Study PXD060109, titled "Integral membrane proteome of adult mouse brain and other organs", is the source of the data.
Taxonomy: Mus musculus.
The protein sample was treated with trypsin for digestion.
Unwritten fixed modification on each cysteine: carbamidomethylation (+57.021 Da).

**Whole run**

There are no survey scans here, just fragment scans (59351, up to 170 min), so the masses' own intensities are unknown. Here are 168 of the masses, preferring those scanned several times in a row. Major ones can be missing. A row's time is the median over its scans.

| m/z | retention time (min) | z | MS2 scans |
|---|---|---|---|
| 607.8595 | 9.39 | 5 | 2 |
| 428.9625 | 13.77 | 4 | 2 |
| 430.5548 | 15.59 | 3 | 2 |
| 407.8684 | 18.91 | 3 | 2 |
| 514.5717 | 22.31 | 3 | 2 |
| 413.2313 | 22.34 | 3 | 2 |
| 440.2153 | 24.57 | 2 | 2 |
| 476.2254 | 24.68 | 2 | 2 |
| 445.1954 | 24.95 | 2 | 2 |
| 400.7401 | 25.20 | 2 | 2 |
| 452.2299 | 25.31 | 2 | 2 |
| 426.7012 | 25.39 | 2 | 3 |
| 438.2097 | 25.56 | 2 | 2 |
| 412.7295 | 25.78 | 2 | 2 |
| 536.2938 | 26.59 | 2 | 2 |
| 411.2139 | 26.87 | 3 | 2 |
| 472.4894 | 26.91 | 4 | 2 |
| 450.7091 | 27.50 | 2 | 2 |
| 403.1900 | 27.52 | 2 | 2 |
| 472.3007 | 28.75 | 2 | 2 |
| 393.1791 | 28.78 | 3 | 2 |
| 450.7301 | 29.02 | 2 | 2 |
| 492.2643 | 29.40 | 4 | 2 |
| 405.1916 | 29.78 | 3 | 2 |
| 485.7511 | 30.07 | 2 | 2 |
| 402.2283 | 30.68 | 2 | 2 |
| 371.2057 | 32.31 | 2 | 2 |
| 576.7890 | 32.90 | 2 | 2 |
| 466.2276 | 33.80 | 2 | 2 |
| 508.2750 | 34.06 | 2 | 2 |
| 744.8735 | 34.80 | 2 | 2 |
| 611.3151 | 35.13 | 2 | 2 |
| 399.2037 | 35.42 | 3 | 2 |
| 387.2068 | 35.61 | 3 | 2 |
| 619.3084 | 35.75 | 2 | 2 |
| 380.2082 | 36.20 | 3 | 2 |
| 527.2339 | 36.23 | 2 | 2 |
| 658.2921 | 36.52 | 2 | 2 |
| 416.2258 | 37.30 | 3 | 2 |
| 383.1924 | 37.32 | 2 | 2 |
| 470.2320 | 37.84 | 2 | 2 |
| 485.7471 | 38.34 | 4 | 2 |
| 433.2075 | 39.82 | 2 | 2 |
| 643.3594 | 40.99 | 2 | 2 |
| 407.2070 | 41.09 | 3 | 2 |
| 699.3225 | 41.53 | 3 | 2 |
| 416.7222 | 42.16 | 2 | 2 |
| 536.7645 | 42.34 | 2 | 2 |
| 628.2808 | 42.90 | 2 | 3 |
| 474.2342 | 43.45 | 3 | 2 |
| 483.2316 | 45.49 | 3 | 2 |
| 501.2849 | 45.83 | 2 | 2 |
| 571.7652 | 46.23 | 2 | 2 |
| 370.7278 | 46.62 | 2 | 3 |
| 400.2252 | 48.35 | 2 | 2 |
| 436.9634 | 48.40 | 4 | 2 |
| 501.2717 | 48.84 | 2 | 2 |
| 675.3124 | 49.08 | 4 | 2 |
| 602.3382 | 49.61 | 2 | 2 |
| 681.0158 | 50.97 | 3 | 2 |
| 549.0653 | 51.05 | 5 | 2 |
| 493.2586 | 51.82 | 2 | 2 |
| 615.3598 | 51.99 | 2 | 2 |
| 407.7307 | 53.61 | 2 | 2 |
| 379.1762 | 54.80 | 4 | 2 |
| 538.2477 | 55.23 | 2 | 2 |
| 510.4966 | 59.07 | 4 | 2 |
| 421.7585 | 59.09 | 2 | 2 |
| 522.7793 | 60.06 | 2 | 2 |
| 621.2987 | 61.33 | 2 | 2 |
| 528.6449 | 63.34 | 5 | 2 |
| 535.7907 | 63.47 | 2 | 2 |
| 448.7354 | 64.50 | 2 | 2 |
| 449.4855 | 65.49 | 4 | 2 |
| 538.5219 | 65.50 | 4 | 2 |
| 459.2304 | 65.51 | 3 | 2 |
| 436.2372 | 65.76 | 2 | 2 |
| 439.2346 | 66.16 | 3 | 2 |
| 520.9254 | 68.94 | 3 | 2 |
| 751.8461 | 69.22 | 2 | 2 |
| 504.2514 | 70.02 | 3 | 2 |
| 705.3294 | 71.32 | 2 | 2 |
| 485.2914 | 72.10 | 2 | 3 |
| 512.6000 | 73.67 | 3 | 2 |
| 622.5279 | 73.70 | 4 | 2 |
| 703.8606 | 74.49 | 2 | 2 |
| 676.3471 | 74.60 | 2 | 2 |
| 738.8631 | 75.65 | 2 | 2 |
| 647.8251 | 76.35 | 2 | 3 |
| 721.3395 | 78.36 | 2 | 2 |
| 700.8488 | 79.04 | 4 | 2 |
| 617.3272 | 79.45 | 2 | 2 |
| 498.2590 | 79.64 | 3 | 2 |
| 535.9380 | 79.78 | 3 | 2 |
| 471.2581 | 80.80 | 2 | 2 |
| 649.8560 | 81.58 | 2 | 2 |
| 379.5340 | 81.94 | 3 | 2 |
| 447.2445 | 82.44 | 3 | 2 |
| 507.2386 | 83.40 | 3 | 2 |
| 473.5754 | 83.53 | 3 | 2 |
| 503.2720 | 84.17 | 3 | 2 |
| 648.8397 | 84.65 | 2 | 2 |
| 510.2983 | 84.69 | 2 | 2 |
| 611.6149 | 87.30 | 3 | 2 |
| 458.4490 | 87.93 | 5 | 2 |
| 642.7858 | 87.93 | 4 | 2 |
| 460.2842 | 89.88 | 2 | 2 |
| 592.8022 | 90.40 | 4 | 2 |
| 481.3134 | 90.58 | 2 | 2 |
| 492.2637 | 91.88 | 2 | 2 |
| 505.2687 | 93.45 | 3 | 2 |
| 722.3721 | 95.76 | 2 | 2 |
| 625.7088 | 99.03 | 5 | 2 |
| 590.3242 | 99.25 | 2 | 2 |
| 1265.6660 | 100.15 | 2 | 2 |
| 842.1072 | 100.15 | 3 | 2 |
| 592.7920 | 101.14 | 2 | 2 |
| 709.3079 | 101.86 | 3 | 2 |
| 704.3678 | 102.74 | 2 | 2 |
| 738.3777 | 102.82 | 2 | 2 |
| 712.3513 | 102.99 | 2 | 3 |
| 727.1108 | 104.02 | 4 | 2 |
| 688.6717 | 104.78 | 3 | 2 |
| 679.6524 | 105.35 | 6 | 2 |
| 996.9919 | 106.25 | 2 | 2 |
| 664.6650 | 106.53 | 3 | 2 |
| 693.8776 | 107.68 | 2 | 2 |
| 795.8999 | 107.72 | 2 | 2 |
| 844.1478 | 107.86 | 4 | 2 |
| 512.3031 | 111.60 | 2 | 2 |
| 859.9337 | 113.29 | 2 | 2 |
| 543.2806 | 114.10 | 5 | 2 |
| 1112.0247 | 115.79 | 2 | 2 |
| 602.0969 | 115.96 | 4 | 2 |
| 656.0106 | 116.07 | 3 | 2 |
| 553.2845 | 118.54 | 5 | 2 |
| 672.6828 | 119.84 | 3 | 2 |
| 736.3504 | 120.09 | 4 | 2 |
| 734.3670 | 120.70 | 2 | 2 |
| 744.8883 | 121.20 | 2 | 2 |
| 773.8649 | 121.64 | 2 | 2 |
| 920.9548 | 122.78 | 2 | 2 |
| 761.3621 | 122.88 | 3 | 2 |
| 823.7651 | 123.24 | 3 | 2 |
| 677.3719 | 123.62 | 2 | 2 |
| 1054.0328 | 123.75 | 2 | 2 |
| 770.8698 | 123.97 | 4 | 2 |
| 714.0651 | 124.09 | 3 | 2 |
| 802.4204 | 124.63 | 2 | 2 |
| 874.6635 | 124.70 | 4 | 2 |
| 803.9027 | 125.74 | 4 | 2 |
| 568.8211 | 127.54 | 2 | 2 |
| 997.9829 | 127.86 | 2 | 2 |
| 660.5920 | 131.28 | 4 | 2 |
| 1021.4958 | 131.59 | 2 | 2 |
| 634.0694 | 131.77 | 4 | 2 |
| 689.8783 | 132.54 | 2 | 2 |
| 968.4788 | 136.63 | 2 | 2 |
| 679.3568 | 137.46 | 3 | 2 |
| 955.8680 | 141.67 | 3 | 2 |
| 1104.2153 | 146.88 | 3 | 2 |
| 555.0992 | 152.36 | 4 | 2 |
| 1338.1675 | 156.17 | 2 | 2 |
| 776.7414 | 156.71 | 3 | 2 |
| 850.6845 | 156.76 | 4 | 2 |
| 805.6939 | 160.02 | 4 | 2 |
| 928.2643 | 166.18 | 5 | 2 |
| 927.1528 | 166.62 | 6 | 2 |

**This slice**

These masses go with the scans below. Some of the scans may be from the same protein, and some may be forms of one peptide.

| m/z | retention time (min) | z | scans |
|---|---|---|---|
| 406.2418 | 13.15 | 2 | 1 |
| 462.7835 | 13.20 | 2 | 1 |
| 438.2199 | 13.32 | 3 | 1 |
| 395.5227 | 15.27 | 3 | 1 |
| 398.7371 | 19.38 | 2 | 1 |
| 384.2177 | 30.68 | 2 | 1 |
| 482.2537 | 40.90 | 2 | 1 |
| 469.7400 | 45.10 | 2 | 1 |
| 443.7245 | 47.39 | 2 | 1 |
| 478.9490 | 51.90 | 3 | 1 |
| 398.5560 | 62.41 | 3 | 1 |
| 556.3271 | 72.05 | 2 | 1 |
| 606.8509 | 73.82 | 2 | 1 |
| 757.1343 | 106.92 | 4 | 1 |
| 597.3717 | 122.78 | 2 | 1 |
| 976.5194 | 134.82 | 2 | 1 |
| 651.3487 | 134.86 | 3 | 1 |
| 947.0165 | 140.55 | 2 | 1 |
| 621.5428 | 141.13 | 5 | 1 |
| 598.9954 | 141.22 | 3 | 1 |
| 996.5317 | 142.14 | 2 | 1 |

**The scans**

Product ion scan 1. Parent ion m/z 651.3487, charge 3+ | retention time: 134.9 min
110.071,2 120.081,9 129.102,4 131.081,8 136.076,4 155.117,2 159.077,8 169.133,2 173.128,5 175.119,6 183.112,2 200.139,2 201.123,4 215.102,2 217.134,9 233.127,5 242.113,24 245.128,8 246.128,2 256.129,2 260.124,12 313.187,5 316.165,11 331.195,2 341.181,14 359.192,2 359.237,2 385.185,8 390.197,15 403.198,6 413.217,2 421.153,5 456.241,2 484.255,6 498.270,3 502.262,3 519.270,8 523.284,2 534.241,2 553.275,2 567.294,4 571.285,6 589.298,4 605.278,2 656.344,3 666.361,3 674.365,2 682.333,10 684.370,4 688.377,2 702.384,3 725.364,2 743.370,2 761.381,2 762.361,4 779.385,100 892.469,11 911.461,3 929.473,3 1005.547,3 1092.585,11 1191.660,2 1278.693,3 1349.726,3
Fragment matches: y1 (175.119), y3 (359.237), y4 (519.270), y5 (682.333), y6 (779.385), y6 2+ (390.197), y7 (892.469), y8 (1005.547), y9 (1092.585), y10 (1191.660), y11 (1278.693), y12 (1349.726), b2 (159.077), b3 (260.124), b4 (359.192), b5 (456.241), b8 (761.381), y6-NH3 (762.361), y12-H2O 2+ (666.361), b3-H2O (242.113), b4-H2O (341.181), b7-H2O (656.344), b8-H2O (743.370), b10-H2O (929.473), a2 (131.081), a4 (331.195), int. TV-CO (173.128), int. TV-H2O (183.112), int. TV (201.123), int. PF-CO (217.134), int. PF (245.128), int. PFA (316.165), int. PFAS (403.198), int. PYC (421.153), int. PFASV (502.262), int. IPYC (534.241), int. PFASVS (589.298), int. PYCLA (605.278), Imm-F (120.081), Imm-Y (136.076)
Candidate peptides:
1) SATVPFASVSLIPYCLAR (very high)

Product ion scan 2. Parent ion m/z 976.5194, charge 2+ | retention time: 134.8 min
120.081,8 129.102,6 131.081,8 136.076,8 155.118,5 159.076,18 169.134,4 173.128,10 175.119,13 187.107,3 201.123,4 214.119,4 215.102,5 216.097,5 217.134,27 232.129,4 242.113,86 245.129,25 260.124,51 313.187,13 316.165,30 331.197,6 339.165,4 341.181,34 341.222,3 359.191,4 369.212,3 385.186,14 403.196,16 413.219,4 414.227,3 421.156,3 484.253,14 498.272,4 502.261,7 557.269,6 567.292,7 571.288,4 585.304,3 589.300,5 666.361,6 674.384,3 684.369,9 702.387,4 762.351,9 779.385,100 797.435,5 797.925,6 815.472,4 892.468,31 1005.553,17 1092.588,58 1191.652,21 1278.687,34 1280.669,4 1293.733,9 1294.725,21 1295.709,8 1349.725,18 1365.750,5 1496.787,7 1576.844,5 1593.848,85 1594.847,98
The same neutral mass as scan 1, at another charge and at about the same time. Recurring here: scan 1's y1, y6, y7, y8, y9, y10, y11 and y12.
Fragment matches: y1 (175.119), y6 (779.385), y7 (892.468), y8 (1005.553), y9 (1092.588), y10 (1191.652), y11 (1278.687), y12 (1349.725), y13 (1496.787), y14 (1593.848), y14 2+ (797.435), b2 (159.076), b3 (260.124), b4 (359.191), y6-NH3 (762.351), y12-H2O 2+ (666.361), b3-H2O (242.113), b4-H2O (341.181), b6-H2O (585.304), a2 (131.081), a3 (232.129), a4 (331.197), int. TV-CO (173.128), int. SV (187.107), int. TV (201.123), int. PF-CO (217.134), int. PF (245.129), int. PFA (316.165), int. ATVP (369.212), int. PFAS (403.196), int. PYC (421.156), int. PFASVS (589.300), Imm-F (120.081), Imm-Y (136.076), y14 M+1 (1594.847)
Candidate peptides:
1) SATVPFASVSLIPYCLAR (very high)

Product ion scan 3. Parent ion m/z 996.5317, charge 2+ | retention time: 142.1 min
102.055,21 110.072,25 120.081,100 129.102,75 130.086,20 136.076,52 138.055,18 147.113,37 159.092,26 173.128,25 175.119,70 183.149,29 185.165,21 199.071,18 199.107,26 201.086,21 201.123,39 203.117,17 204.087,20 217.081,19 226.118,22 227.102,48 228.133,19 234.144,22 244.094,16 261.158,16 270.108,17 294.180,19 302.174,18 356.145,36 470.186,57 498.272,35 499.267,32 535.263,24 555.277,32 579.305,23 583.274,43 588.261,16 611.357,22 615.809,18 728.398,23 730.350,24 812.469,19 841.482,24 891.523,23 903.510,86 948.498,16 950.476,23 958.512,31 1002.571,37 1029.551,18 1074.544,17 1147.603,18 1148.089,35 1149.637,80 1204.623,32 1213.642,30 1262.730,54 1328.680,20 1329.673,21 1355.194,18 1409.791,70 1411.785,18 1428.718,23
Fragment matches: y1 (175.119), y8 (903.510), y9 (1002.571), y10 (1149.637), y11 (1262.730), y12 (1409.791), b2 (227.102), b3 (356.145), b4 (470.186), b5 (583.274), b6 (730.350), a2 (199.107), a5 (555.277), Imm-E (102.055), Imm-F (120.081), Imm-Y (136.076)
Candidate peptides:
1) PEENIFLFVPNLIGYAR (very high)
Likely co-fragmented peptide: TGPAATTLSDTAAAESLVDSSEVTVIGFFK, charge 3, m/z 995.84; its peaks: y1 (147.113), y2 (294.180), y4 (498.272), y5 (611.357), y11 (1213.642), y12 (1328.680)

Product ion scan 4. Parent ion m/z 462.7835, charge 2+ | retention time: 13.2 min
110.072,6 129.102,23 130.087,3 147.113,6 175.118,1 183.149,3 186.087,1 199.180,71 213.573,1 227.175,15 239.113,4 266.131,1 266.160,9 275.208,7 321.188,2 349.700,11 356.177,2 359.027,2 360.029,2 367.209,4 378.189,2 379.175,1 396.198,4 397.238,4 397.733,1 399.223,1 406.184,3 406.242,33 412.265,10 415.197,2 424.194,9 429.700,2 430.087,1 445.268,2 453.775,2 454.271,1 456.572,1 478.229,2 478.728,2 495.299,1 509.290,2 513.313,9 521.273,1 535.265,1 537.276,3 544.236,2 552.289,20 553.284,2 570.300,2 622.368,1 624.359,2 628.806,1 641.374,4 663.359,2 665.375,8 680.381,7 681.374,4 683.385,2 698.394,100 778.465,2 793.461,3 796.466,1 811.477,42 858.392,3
Fragment matches: y1 (147.113), y2 (275.208), y3 (412.265), y5 (641.374), y5 2+ (321.188), y6 (698.394), y6 2+ (349.700), y7 (811.477), y7 2+ (406.242), b2 (227.175), b7 (778.465), y1-H2O (129.102), y1-NH3 (130.087), y6-H2O (680.381), y6-NH3 (681.374), y7-H2O (793.461), y7-H2O 2+ (397.238), y7-NH3 2+ (397.733), b5-H2O (495.299), a2 (199.180), precursor-H2O 2+ (453.775), precursor-NH3 2+ (454.271), int. GQ (186.087), int. TH (239.113), int. HK (266.160), int. THK (367.209), int. GQTH (424.194), Imm-H (110.072)
Candidate peptides:
1) ILGQTHKK (very high)

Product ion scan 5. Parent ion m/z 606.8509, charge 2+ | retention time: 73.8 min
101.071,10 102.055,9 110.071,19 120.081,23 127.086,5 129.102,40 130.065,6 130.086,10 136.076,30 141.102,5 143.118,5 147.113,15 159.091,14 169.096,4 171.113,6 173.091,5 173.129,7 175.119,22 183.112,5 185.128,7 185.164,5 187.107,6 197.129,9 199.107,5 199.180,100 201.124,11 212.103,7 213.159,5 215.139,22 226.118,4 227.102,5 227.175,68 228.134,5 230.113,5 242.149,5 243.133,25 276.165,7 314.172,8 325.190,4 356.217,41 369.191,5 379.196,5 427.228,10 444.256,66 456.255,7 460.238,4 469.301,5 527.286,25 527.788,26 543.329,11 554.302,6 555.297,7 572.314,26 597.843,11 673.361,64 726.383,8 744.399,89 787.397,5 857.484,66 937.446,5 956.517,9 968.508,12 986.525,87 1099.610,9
Fragment matches: y2 (276.165), y4 (444.256), y5 (572.314), y6 (673.361), y7 (744.399), y8 (857.484), y9 (986.525), y10 (1099.610), b2 (227.175), b3 (356.217), b4 (469.301), y1-H2O (102.055), y4-NH3 (427.228), y5-H2O (554.302), y7-H2O (726.383), y9-H2O (968.508), a2 (199.180), precursor-H2O 2+ (597.843), int. PA-CO (141.102), int. PA (169.096), int. AT (173.091), int. LA (185.128), int. TQ-H2O (212.103), int. LE-CO (215.139), int. QP (226.118), int. TQ (230.113), int. LE (243.133), int. ELA (314.172), Imm-Q (101.071)
Candidate peptides:
1) LLELATQPART (very high)

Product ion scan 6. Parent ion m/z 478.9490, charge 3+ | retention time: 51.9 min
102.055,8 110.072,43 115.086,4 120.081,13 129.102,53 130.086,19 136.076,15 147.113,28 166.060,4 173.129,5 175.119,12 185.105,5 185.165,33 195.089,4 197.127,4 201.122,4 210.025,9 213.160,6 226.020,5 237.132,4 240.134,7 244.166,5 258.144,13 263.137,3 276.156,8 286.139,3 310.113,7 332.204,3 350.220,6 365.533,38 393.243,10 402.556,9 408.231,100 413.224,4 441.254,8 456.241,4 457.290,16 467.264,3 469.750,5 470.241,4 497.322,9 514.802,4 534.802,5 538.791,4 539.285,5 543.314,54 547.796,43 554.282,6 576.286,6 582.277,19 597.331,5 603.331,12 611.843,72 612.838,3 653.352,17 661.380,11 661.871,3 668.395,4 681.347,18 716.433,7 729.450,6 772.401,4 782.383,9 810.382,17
Fragment matches: y1 (147.113), y4 (497.322), y7 2+ (457.290), y8 2+ (514.802), y9 2+ (543.314), y10 2+ (611.843), y10 3+ (408.231), y11 2+ (661.380), y11 3+ (441.254), b2 (213.160), b3 (350.220), y1-H2O (129.102), y1-NH3 (130.086), y9-NH3 2+ (534.802), y10-NH3 2+ (603.331), b3-H2O (332.204), a2 (185.165), int. GDI (286.139), int. HGD (310.113), Imm-H (110.072), Imm-F (120.081)
Candidate peptides:
1) LVHGDIFRPPRK (very high)

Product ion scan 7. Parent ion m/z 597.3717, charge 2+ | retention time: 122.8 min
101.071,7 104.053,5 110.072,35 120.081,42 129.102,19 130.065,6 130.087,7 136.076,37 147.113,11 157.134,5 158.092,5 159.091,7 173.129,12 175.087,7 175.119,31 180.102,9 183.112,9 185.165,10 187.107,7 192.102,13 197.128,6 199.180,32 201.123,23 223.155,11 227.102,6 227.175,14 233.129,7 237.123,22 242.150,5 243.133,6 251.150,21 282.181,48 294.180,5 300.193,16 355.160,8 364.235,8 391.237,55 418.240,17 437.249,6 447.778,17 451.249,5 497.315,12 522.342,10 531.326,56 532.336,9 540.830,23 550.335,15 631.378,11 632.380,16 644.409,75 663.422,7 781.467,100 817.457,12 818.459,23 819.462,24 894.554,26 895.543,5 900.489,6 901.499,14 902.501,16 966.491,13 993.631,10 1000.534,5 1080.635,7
Fragment matches: y1 (175.119), y4 (418.240), y5 (531.326), y6 (644.409), y7 (781.467), y7 2+ (391.237), y8 (894.554), y8 2+ (447.778), y9 (993.631), y9 2+ (497.315), y10 2+ (540.830), b2 (201.123), b3 (300.193), b5 (550.335), b6 (663.422), y1-NH3 (158.092), b2-H2O (183.112), b3-H2O (282.181), a2 (173.129), a5 (522.342), int. SV (187.107), int. LI-CO (199.180), int. IH-CO (223.155), int. LI (227.175), int. IH (251.150), int. IHL (364.235), int. SVIH (437.249), Imm-H (110.072)
Candidate peptides:
1) ISVIHLITAAR (very high)

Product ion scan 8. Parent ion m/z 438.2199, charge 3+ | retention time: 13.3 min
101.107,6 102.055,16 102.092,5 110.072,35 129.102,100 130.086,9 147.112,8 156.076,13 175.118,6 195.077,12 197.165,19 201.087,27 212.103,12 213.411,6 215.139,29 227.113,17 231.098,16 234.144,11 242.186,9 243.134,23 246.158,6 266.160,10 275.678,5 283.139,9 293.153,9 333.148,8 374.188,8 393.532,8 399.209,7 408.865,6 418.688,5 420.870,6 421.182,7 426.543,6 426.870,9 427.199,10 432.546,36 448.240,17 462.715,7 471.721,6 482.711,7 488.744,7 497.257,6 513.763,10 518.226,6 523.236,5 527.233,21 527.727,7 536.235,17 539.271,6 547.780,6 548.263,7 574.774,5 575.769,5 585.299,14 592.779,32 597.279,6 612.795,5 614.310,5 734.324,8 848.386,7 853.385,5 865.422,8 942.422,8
Fragment matches: y4 (448.240), y5 (585.299), y5 2+ (293.153), y8 (942.422), y8 2+ (471.721), y9 2+ (536.235), y10 2+ (592.779), b2 (242.186), b5 (614.310), b7 (865.422), b8 2+ (497.257), b9 2+ (547.780), y2-H2O (201.087), y8-H2O 2+ (462.715), y9-H2O 2+ (527.233), y9-NH3 2+ (527.727), b5-NH3 (597.279), b7-NH3 (848.386), b8-NH3 2+ (488.744), b9-NH3 2+ (539.271), a1 (101.107), precursor-NH3 3+ (432.546), Imm-E (102.055), Imm-H (110.072)
Candidate peptides:
1) KLEENNHKTEA (very high)

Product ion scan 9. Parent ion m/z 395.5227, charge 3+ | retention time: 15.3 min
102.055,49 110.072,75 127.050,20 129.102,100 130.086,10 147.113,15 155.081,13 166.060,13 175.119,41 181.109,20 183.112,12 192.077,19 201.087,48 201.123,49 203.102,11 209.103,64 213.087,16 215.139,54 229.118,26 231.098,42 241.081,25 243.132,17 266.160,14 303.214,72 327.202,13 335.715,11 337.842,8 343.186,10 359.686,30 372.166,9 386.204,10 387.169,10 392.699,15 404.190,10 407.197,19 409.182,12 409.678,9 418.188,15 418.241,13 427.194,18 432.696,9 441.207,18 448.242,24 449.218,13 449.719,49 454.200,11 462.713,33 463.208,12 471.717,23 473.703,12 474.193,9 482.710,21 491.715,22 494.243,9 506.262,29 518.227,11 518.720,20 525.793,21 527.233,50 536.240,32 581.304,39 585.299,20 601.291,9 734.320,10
Against scan 8, the neutral mass is about 128.09 Da lighter. Recurring here: scan 8's y4, y5, y8 2+ and y9 2+.
Fragment matches: y4 (448.242), y5 (585.299), y7 2+ (407.197), y8 2+ (471.717), y9 2+ (536.240), b2 (243.132), y2-H2O (201.087), y8-H2O 2+ (462.713), y8-NH3 2+ (463.208), y9-H2O 2+ (527.233), a2 (215.139), int. NNHK (494.243), Imm-E (102.055), Imm-H (110.072)
Candidate peptides:
1) LEENNHKTEA (very high)

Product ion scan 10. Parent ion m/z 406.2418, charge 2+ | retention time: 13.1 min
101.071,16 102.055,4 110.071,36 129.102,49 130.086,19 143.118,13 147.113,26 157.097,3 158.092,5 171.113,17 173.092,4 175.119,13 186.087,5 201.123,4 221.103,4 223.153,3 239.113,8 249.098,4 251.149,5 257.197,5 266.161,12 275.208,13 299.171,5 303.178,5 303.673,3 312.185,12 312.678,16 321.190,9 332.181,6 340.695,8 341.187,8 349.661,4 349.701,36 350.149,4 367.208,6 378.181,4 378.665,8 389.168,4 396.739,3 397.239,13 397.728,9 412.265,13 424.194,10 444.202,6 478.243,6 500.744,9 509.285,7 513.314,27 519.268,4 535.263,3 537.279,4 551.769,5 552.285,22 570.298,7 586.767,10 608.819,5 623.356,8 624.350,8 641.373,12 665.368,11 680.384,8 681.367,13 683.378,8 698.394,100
Relative to scan 4, this peptide measures about 113.08 Da lighter. Recurring here: that scan's y1, y2, y3, y5, y5 2+, y6 and y6 2+. Shifted by that mass: scan 4's b7 to 665.368 (b6 here).
Fragment matches: y1 (147.113), y2 (275.208), y3 (412.265), y4 (513.314), y5 (641.373), y5 2+ (321.190), y6 (698.394), y6 2+ (349.701), b2 (171.113), b3 (299.171), b5 (537.279), b6 (665.368), y1-H2O (129.102), y1-NH3 (130.086), y2-H2O (257.197), y5-H2O (623.356), y5-NH3 (624.350), y5-H2O 2+ (312.185), y5-NH3 2+ (312.678), y6-H2O (680.384), y6-NH3 (681.367), y6-H2O 2+ (340.695), y6-NH3 2+ (341.187), b5-H2O (519.268), a2 (143.118), a5 (509.285), precursor-H2O 2+ (397.239), precursor-NH3 2+ (397.728), int. GQ-CO (158.092), int. GQ (186.087), int. TH-H2O (221.103), int. TH (239.113), int. HK (266.161), int. THK (367.208), int. GQTH (424.194), Imm-Q (101.071), Imm-H (110.071)
Candidate peptides:
1) LGQTHKK (very high)

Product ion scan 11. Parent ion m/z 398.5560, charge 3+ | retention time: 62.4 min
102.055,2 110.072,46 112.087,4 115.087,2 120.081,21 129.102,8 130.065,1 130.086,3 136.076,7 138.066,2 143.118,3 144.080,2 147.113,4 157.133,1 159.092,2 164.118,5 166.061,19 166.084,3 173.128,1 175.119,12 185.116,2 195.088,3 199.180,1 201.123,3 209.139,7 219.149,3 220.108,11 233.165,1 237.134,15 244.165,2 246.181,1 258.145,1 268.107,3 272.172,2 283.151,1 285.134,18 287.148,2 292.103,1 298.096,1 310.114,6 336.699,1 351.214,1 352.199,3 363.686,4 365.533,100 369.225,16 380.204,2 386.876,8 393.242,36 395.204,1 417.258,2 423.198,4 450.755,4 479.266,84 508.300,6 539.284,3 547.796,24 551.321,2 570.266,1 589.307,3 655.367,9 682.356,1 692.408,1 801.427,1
Fragment matches: y1 (175.119), y2 (272.172), y3 (369.225), y3 2+ (185.116), y5 2+ (336.699), y6 2+ (393.242), y7 2+ (450.755), y8 2+ (479.266), y9 2+ (547.796), y9 3+ (365.533), b2 (237.134), y3-H2O (351.214), y3-NH3 (352.199), y4-NH3 (508.300), y5-NH3 (655.367), y9-NH3 2+ (539.284), a2 (209.139), int. HG (195.088), int. HGD (310.114), int. IFR (417.258), int. HGDI (423.198), Imm-H (110.072), Imm-R-NH3 (112.087), Imm-F (120.081)
Candidate peptides:
1) VHGDIFRPPR (very high)

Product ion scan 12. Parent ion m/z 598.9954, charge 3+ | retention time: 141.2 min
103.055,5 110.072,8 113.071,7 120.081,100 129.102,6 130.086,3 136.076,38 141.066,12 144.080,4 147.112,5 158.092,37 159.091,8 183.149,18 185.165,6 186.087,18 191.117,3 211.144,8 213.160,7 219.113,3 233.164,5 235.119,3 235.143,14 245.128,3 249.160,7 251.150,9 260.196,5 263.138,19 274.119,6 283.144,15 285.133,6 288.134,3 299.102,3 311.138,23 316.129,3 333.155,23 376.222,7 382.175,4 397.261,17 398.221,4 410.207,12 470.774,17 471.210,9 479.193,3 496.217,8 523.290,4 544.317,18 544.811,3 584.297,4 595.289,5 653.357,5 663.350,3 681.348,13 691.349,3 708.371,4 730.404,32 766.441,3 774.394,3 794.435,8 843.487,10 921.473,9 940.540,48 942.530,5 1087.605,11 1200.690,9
Fragment matches: y1 (147.112), y2 (260.196), y3 (397.261), y4 (544.317), y5 (730.404), y6 (843.487), y7 (940.540), y7 2+ (470.774), y8 (1087.605), y9 (1200.690), b2 (186.087), b3 (333.155), b4 (496.217), b5 (595.289), b6 (708.371), y1-H2O (129.102), y1-NH3 (130.086), b3-NH3 (316.129), b4-NH3 (479.193), b6-NH3 (691.349), a2 (158.092), int. PI-CO (183.149), int. VL-CO (185.165), int. AF-CO (191.117), int. PI (211.144), int. VL (213.160), int. AF (219.113), int. YV-CO (235.143), int. FP (245.128), int. HL (251.150), int. YV (263.138), int. FY-CO (283.144), int. FH (285.133), int. FY (311.138), int. YVL (376.222), int. AFY (382.175), int. FHL (398.221), int. FYV (410.207), int. WFH (471.210), int. FYVL (523.290), int. IWFH (584.297), int. PIWFH (681.348), int. PIWFHL (794.435), Imm-H (110.072), Imm-F (120.081), Imm-Y (136.076), Imm-W (159.091)
Candidate peptides:
1) NAFYVLFPIWFHLK (very high)

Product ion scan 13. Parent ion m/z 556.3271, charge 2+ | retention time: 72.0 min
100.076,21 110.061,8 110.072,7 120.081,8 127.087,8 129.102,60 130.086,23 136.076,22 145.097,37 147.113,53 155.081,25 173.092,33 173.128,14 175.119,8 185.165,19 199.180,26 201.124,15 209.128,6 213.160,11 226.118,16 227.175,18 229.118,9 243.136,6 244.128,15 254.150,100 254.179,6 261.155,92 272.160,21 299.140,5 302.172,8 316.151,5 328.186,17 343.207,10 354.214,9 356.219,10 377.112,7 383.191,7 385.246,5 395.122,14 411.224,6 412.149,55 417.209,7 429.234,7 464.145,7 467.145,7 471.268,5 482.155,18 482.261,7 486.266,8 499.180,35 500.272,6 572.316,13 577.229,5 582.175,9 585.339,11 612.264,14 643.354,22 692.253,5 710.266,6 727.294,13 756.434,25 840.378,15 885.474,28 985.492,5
Relative to scan 5, the neutral mass is about 101.05 Da lighter. Recurring here: that scan's b2 and b3. Shifted by that mass: that scan's y2 to 175.119 (y1 here), y4 to 343.207 (y3 here), y5 to 471.268 (y4 here), y6 to 572.316 (y5 here), y7 to 643.354 (y6 here).
Fragment matches: y1 (175.119), y3 (343.207), y4 (471.268), y5 (572.316), y6 (643.354), y7 (756.434), y8 (885.474), b2 (227.175), b3 (356.219), a2 (199.180)
Candidate peptides:
1) LLELATQPAR (high)

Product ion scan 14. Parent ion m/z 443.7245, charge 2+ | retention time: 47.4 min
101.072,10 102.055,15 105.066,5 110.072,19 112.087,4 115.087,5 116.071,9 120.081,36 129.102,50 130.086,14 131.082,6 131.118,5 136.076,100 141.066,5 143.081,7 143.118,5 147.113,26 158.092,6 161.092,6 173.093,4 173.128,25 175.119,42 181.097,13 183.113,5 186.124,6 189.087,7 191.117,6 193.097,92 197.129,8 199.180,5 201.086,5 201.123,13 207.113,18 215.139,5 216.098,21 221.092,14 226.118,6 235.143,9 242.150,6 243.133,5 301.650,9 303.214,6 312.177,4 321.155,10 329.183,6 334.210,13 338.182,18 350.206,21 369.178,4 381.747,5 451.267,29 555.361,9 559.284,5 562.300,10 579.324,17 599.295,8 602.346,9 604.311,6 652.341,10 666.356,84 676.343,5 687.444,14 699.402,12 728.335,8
Fragment matches: y1 (175.119), y2 (338.182), y3 (451.267), y4 (579.324), y5 (666.356), b2 (221.092), y1-NH3 (158.092), y2-NH3 (321.155), y4-NH3 (562.300), a2 (193.097), int. SQ (216.098), int. QI (242.150), int. SQI (329.183), Imm-Q (101.072), Imm-R-NH3 (112.087), Imm-Y (136.076)
Candidate peptides:
1) GYSQIYR (very high)

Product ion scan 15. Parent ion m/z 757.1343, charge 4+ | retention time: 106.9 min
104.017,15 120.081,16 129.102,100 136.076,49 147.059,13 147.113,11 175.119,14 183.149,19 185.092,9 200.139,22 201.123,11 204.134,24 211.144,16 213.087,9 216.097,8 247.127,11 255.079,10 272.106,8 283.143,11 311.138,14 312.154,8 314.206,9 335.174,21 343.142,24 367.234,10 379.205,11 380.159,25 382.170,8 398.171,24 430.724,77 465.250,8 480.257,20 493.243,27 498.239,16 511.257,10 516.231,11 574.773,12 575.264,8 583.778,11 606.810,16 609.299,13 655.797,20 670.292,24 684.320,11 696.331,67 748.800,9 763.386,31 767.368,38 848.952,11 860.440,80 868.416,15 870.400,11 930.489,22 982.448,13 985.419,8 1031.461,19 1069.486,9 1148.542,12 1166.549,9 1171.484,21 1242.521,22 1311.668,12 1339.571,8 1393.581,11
Fragment matches: y1 (175.119), y3 (379.205), y4 (480.257), y5 (609.299), y6 (696.331), y7 (767.368), y8 (868.416), y9 (982.448), y10 (1069.486), y11 (1166.549), y11 2+ (583.778), b2 (200.139), b15 2+ (848.952), b16 2+ (930.489), y11-H2O (1148.542), y11-H2O 2+ (574.773), y11-NH3 2+ (575.264), int. PDV (312.154), int. YAY (398.171), int. IYAY (511.257), int. EEEK (516.231), Imm-F (120.081), Imm-Y (136.076)
Candidate peptides:
1) AKPLPDVLEEEKIYAYPSNTASETGFR (high)

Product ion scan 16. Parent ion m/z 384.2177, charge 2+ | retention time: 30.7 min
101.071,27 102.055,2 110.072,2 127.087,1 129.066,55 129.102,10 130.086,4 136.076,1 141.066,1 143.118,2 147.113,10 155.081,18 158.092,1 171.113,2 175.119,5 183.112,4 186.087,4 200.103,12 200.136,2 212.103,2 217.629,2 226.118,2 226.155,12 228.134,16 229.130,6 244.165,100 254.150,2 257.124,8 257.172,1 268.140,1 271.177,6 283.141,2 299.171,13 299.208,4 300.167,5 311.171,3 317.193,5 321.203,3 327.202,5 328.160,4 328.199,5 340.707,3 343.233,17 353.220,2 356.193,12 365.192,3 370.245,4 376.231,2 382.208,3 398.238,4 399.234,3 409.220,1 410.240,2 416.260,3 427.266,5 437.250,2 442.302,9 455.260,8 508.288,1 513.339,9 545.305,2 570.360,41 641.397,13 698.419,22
Fragment matches: nothing assigned
Candidate peptides: unknown

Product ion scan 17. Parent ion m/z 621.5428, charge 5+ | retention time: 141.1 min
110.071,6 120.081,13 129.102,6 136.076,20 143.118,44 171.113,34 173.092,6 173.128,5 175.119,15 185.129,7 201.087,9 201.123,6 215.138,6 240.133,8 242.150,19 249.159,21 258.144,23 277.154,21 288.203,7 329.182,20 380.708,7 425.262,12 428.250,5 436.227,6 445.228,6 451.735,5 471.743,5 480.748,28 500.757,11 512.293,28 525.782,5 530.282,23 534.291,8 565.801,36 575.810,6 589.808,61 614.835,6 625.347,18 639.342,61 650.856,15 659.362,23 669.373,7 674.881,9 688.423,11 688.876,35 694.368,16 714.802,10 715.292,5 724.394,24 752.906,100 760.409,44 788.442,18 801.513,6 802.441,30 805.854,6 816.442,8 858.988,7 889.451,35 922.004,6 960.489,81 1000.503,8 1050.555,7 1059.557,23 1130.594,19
Fragment matches: y1 (175.119), y2 (288.203), y3 (425.262), y4 (512.293), y5 (659.362), y6 (760.409), y6 2+ (380.708), y7 (889.451), y7 2+ (445.228), y8 (960.489), y8 2+ (480.748), y9 (1059.557), y9 2+ (530.282), y10 (1130.594), y10 2+ (565.801), y12 2+ (650.856), y13 2+ (694.368), b2 (277.154), b6 (669.373), b7 (816.442), b9 (1050.555), b9 2+ (525.782), b10 2+ (589.808), b11 2+ (639.342), b12 2+ (688.876), b13 2+ (724.394), b14 2+ (752.906), b15 2+ (802.441), b16 2+ (858.988), y7-H2O 2+ (436.227), y8-H2O 2+ (471.743), b18-H2O 2+ (922.004), a2 (249.159), a7 (788.442), int. VA-CO (143.118), int. VA (171.113), int. AE-CO (173.092), int. LS-CO (173.128), int. LA (185.129), int. AE (201.087), int. LS (201.123), int. LSG-H2O (240.133), int. GIA (242.150), int. LSG (258.144), int. SGIA (329.182), Imm-H (110.071), Imm-F (120.081), Imm-Y (136.076)
Candidate peptides:
1) IYLAAHFPHQVVAGVLSGIAVAETFSHIR (very high)

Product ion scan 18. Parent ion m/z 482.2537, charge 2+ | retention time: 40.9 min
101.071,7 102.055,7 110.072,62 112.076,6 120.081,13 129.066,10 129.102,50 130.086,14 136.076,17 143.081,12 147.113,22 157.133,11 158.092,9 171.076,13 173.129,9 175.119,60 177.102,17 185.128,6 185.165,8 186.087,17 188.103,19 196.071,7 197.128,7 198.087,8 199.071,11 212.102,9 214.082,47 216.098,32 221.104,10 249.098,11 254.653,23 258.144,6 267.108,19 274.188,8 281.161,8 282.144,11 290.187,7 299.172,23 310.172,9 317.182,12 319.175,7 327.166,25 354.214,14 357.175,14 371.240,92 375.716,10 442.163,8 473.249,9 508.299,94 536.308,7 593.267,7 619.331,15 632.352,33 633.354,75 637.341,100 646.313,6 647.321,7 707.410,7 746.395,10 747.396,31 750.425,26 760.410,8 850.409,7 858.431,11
Fragment matches: y1 (175.119), y2 (274.188), y3 (371.240), y4 (508.299), y4 2+ (254.653), y5 (637.341), y5 2+ (319.175), y6 (750.425), y6 2+ (375.716), b2 (214.082), b3 (327.166), b5 (593.267), y1-NH3 (158.092), y3-NH3 (354.214), y5-H2O (619.331), y5-H2O 2+ (310.172), b2-H2O (196.071), a2 (186.087), a3 (299.172), precursor-H2O 2+ (473.249), int. AI-CO (157.133), int. AI (185.128), int. PV (197.128), int. EH-H2O (249.098), int. EH (267.108), Imm-E (102.055), Imm-H (110.072)
Candidate peptides:
1) [+27.9949]-NAIEHPVR (high)

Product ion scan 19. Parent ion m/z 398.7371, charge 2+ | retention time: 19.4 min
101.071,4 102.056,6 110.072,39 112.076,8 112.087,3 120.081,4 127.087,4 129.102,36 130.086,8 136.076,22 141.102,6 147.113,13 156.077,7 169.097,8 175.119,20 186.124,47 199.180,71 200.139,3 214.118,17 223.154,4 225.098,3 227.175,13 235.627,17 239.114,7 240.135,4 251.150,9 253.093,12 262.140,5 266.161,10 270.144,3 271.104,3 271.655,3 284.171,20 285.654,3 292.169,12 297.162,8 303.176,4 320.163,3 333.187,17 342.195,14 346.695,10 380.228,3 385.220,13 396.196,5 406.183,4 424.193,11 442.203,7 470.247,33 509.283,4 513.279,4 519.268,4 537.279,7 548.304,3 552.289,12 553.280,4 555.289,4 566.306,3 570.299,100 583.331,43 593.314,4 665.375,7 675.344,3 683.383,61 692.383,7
Against scan 4, this peptide measures about 128.09 Da lighter. The peaks in common include scan 4's b2 and y1. Moved by the same mass, divided by the ion's charge: that scan's y3 to 284.171 (y2 here), y5 to 513.279 (y4 here), y6 to 570.299 (y5 here), y6 2+ to 285.654 (y5 2+ here), y7 to 683.383 (y6 here).
Fragment matches: y1 (147.113), y2 (284.171), y3 (385.220), y4 (513.279), y5 (570.299), y5 2+ (285.654), y6 (683.383), y6 2+ (342.195), b2 (227.175), y1-H2O (129.102), y1-NH3 (130.086), y2-H2O (266.161), y5-H2O (552.289), y6-H2O (665.375), y6-H2O 2+ (333.187), a2 (199.180), int. TH (239.114), int. GQTH (424.193), Imm-Q (101.071), Imm-H (110.072)
Candidate peptides:
1) ILGQTHK (very high)

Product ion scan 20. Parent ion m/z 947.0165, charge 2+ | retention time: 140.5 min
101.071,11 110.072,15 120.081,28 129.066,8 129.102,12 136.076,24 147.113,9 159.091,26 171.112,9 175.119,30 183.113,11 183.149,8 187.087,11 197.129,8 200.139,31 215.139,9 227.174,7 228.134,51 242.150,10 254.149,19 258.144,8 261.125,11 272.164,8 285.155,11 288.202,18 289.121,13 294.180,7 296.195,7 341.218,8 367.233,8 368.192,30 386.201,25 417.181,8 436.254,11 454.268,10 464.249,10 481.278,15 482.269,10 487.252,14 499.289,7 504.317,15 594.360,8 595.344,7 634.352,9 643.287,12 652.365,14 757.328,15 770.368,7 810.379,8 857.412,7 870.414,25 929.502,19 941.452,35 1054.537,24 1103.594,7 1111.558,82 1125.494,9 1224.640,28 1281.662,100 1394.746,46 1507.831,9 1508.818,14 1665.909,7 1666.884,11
Fragment matches: y1 (175.119), y5 (643.287), y6 (757.328), y7 (870.414), y8 (941.452), y9 (1054.537), y10 (1111.558), y11 (1224.640), y12 (1281.662), y13 (1394.746), y14 (1507.831), y16 (1665.909), b2 (228.134), b3 (285.155), b4 (386.201), b5 (499.289), b4-H2O (368.192), b5-H2O (481.278), b6-H2O (594.360), b6-NH3 (595.344), b7-NH3 (652.365), a2 (200.139), int. LG (171.112), int. TL-H2O (197.129), int. TL (215.139), int. LL (227.174), int. GLA (242.150), int. LGLG (341.218), Imm-Y (136.076)
Candidate peptides:
1) NLGTLLGLGLALNSSMYR (very high)

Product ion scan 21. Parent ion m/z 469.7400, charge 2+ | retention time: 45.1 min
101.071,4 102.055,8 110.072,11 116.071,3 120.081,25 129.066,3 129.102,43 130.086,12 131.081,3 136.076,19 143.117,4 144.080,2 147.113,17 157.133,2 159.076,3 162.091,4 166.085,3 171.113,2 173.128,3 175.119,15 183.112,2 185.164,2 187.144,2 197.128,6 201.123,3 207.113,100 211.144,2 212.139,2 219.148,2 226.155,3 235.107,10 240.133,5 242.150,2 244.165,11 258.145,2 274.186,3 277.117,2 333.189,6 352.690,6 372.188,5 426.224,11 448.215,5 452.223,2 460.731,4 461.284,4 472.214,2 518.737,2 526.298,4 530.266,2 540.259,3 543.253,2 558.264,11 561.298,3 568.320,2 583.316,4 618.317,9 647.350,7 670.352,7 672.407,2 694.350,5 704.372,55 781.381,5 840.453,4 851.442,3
Fragment matches: y1 (147.113), y2 (333.189), y3 (461.284), y5 (647.350), y6 (704.372), y6 2+ (352.690), y7 (851.442), y7 2+ (426.224), b2 (235.107), y1-H2O (129.102), y1-NH3 (130.086), a2 (207.113), precursor-H2O 2+ (460.731), int. EK-H2O (240.133), int. EK (258.145), int. GGEK (372.188), Imm-E (102.055), Imm-F (120.081)
Candidate peptides:
1) SFGGEKWK (very high)

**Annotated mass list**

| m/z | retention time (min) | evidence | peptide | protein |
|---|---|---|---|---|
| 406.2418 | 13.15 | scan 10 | LGQTHKK | G6pc1 |
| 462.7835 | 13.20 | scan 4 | ILGQTHKK | G6pc1 |
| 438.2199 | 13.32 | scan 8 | KLEENNHKTEA | Alcam |
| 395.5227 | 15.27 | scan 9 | LEENNHKTEA | Alcam |
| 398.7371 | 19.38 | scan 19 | ILGQTHK | G6pc1 |
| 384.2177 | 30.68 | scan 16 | not assigned | - |
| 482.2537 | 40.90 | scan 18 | [+27.9949]-NAIEHPVR | Tm9sf2 |
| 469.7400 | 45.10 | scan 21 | SFGGEKWK | Tm9sf2 |
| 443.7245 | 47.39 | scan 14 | GYSQIYR | Tmem192 |
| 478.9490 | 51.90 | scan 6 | LVHGDIFRPPRK | Tm9sf2 |
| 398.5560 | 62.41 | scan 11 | VHGDIFRPPR | Tm9sf2 |
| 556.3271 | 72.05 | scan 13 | LLELATQPAR | Tmem192 |
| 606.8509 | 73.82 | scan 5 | LLELATQPART | Tmem192 |
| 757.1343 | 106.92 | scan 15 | AKPLPDVLEEEKIYAYPSNTASETGFR | Tmem192 |
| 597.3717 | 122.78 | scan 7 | ISVIHLITAAR | Cdipt |
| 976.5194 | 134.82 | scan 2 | SATVPFASVSLIPYCLAR | G6pc1 |
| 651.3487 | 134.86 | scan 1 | SATVPFASVSLIPYCLAR | G6pc1 |
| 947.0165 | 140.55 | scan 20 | NLGTLLGLGLALNSSMYR | G6pc1 |
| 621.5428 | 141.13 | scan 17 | IYLAAHFPHQVVAGVLSGIAVAETFSHIR | G6pc1 |
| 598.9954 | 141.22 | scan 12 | NAFYVLFPIWFHLK | G6pc1 |
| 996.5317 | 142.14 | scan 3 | PEENIFLFVPNLIGYAR | Cdipt |

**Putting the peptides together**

- Scans 1, 2, 4, 10, 12, 17, 19 and 20: 7 peptides of Glucose-6-phosphatase catalytic subunit 1 (G6pc1, P35576). These scans cover residues 41-54, 171-199, 264-281 and 330-355 of its 357 residues.
- Scans 3 and 7: 2 peptides of CDP-diacylglycerol--inositol 3-phosphatidyltransferase (Cdipt, Q8VDP6). These scans cover residues 2-18 and 189-199 of its 213 residues.
- Scans 5, 13, 14 and 15: 4 peptides of Transmembrane protein 192 (Tmem192, Q9CXT7). These scans cover residues 125-131, 200-226 and 256-266 of its 266 residues.
- Scans 6, 11, 18 and 21: 4 peptides of Transmembrane 9 superfamily member 2 (Tm9sf2, P58021). These scans cover residues 349-360, 423-430 and 495-502 of its 662 residues.
- Scans 8 and 9: 2 peptides of CD166 antigen (Alcam, Q61490). These scans cover residues 573-583 of its 583 residues.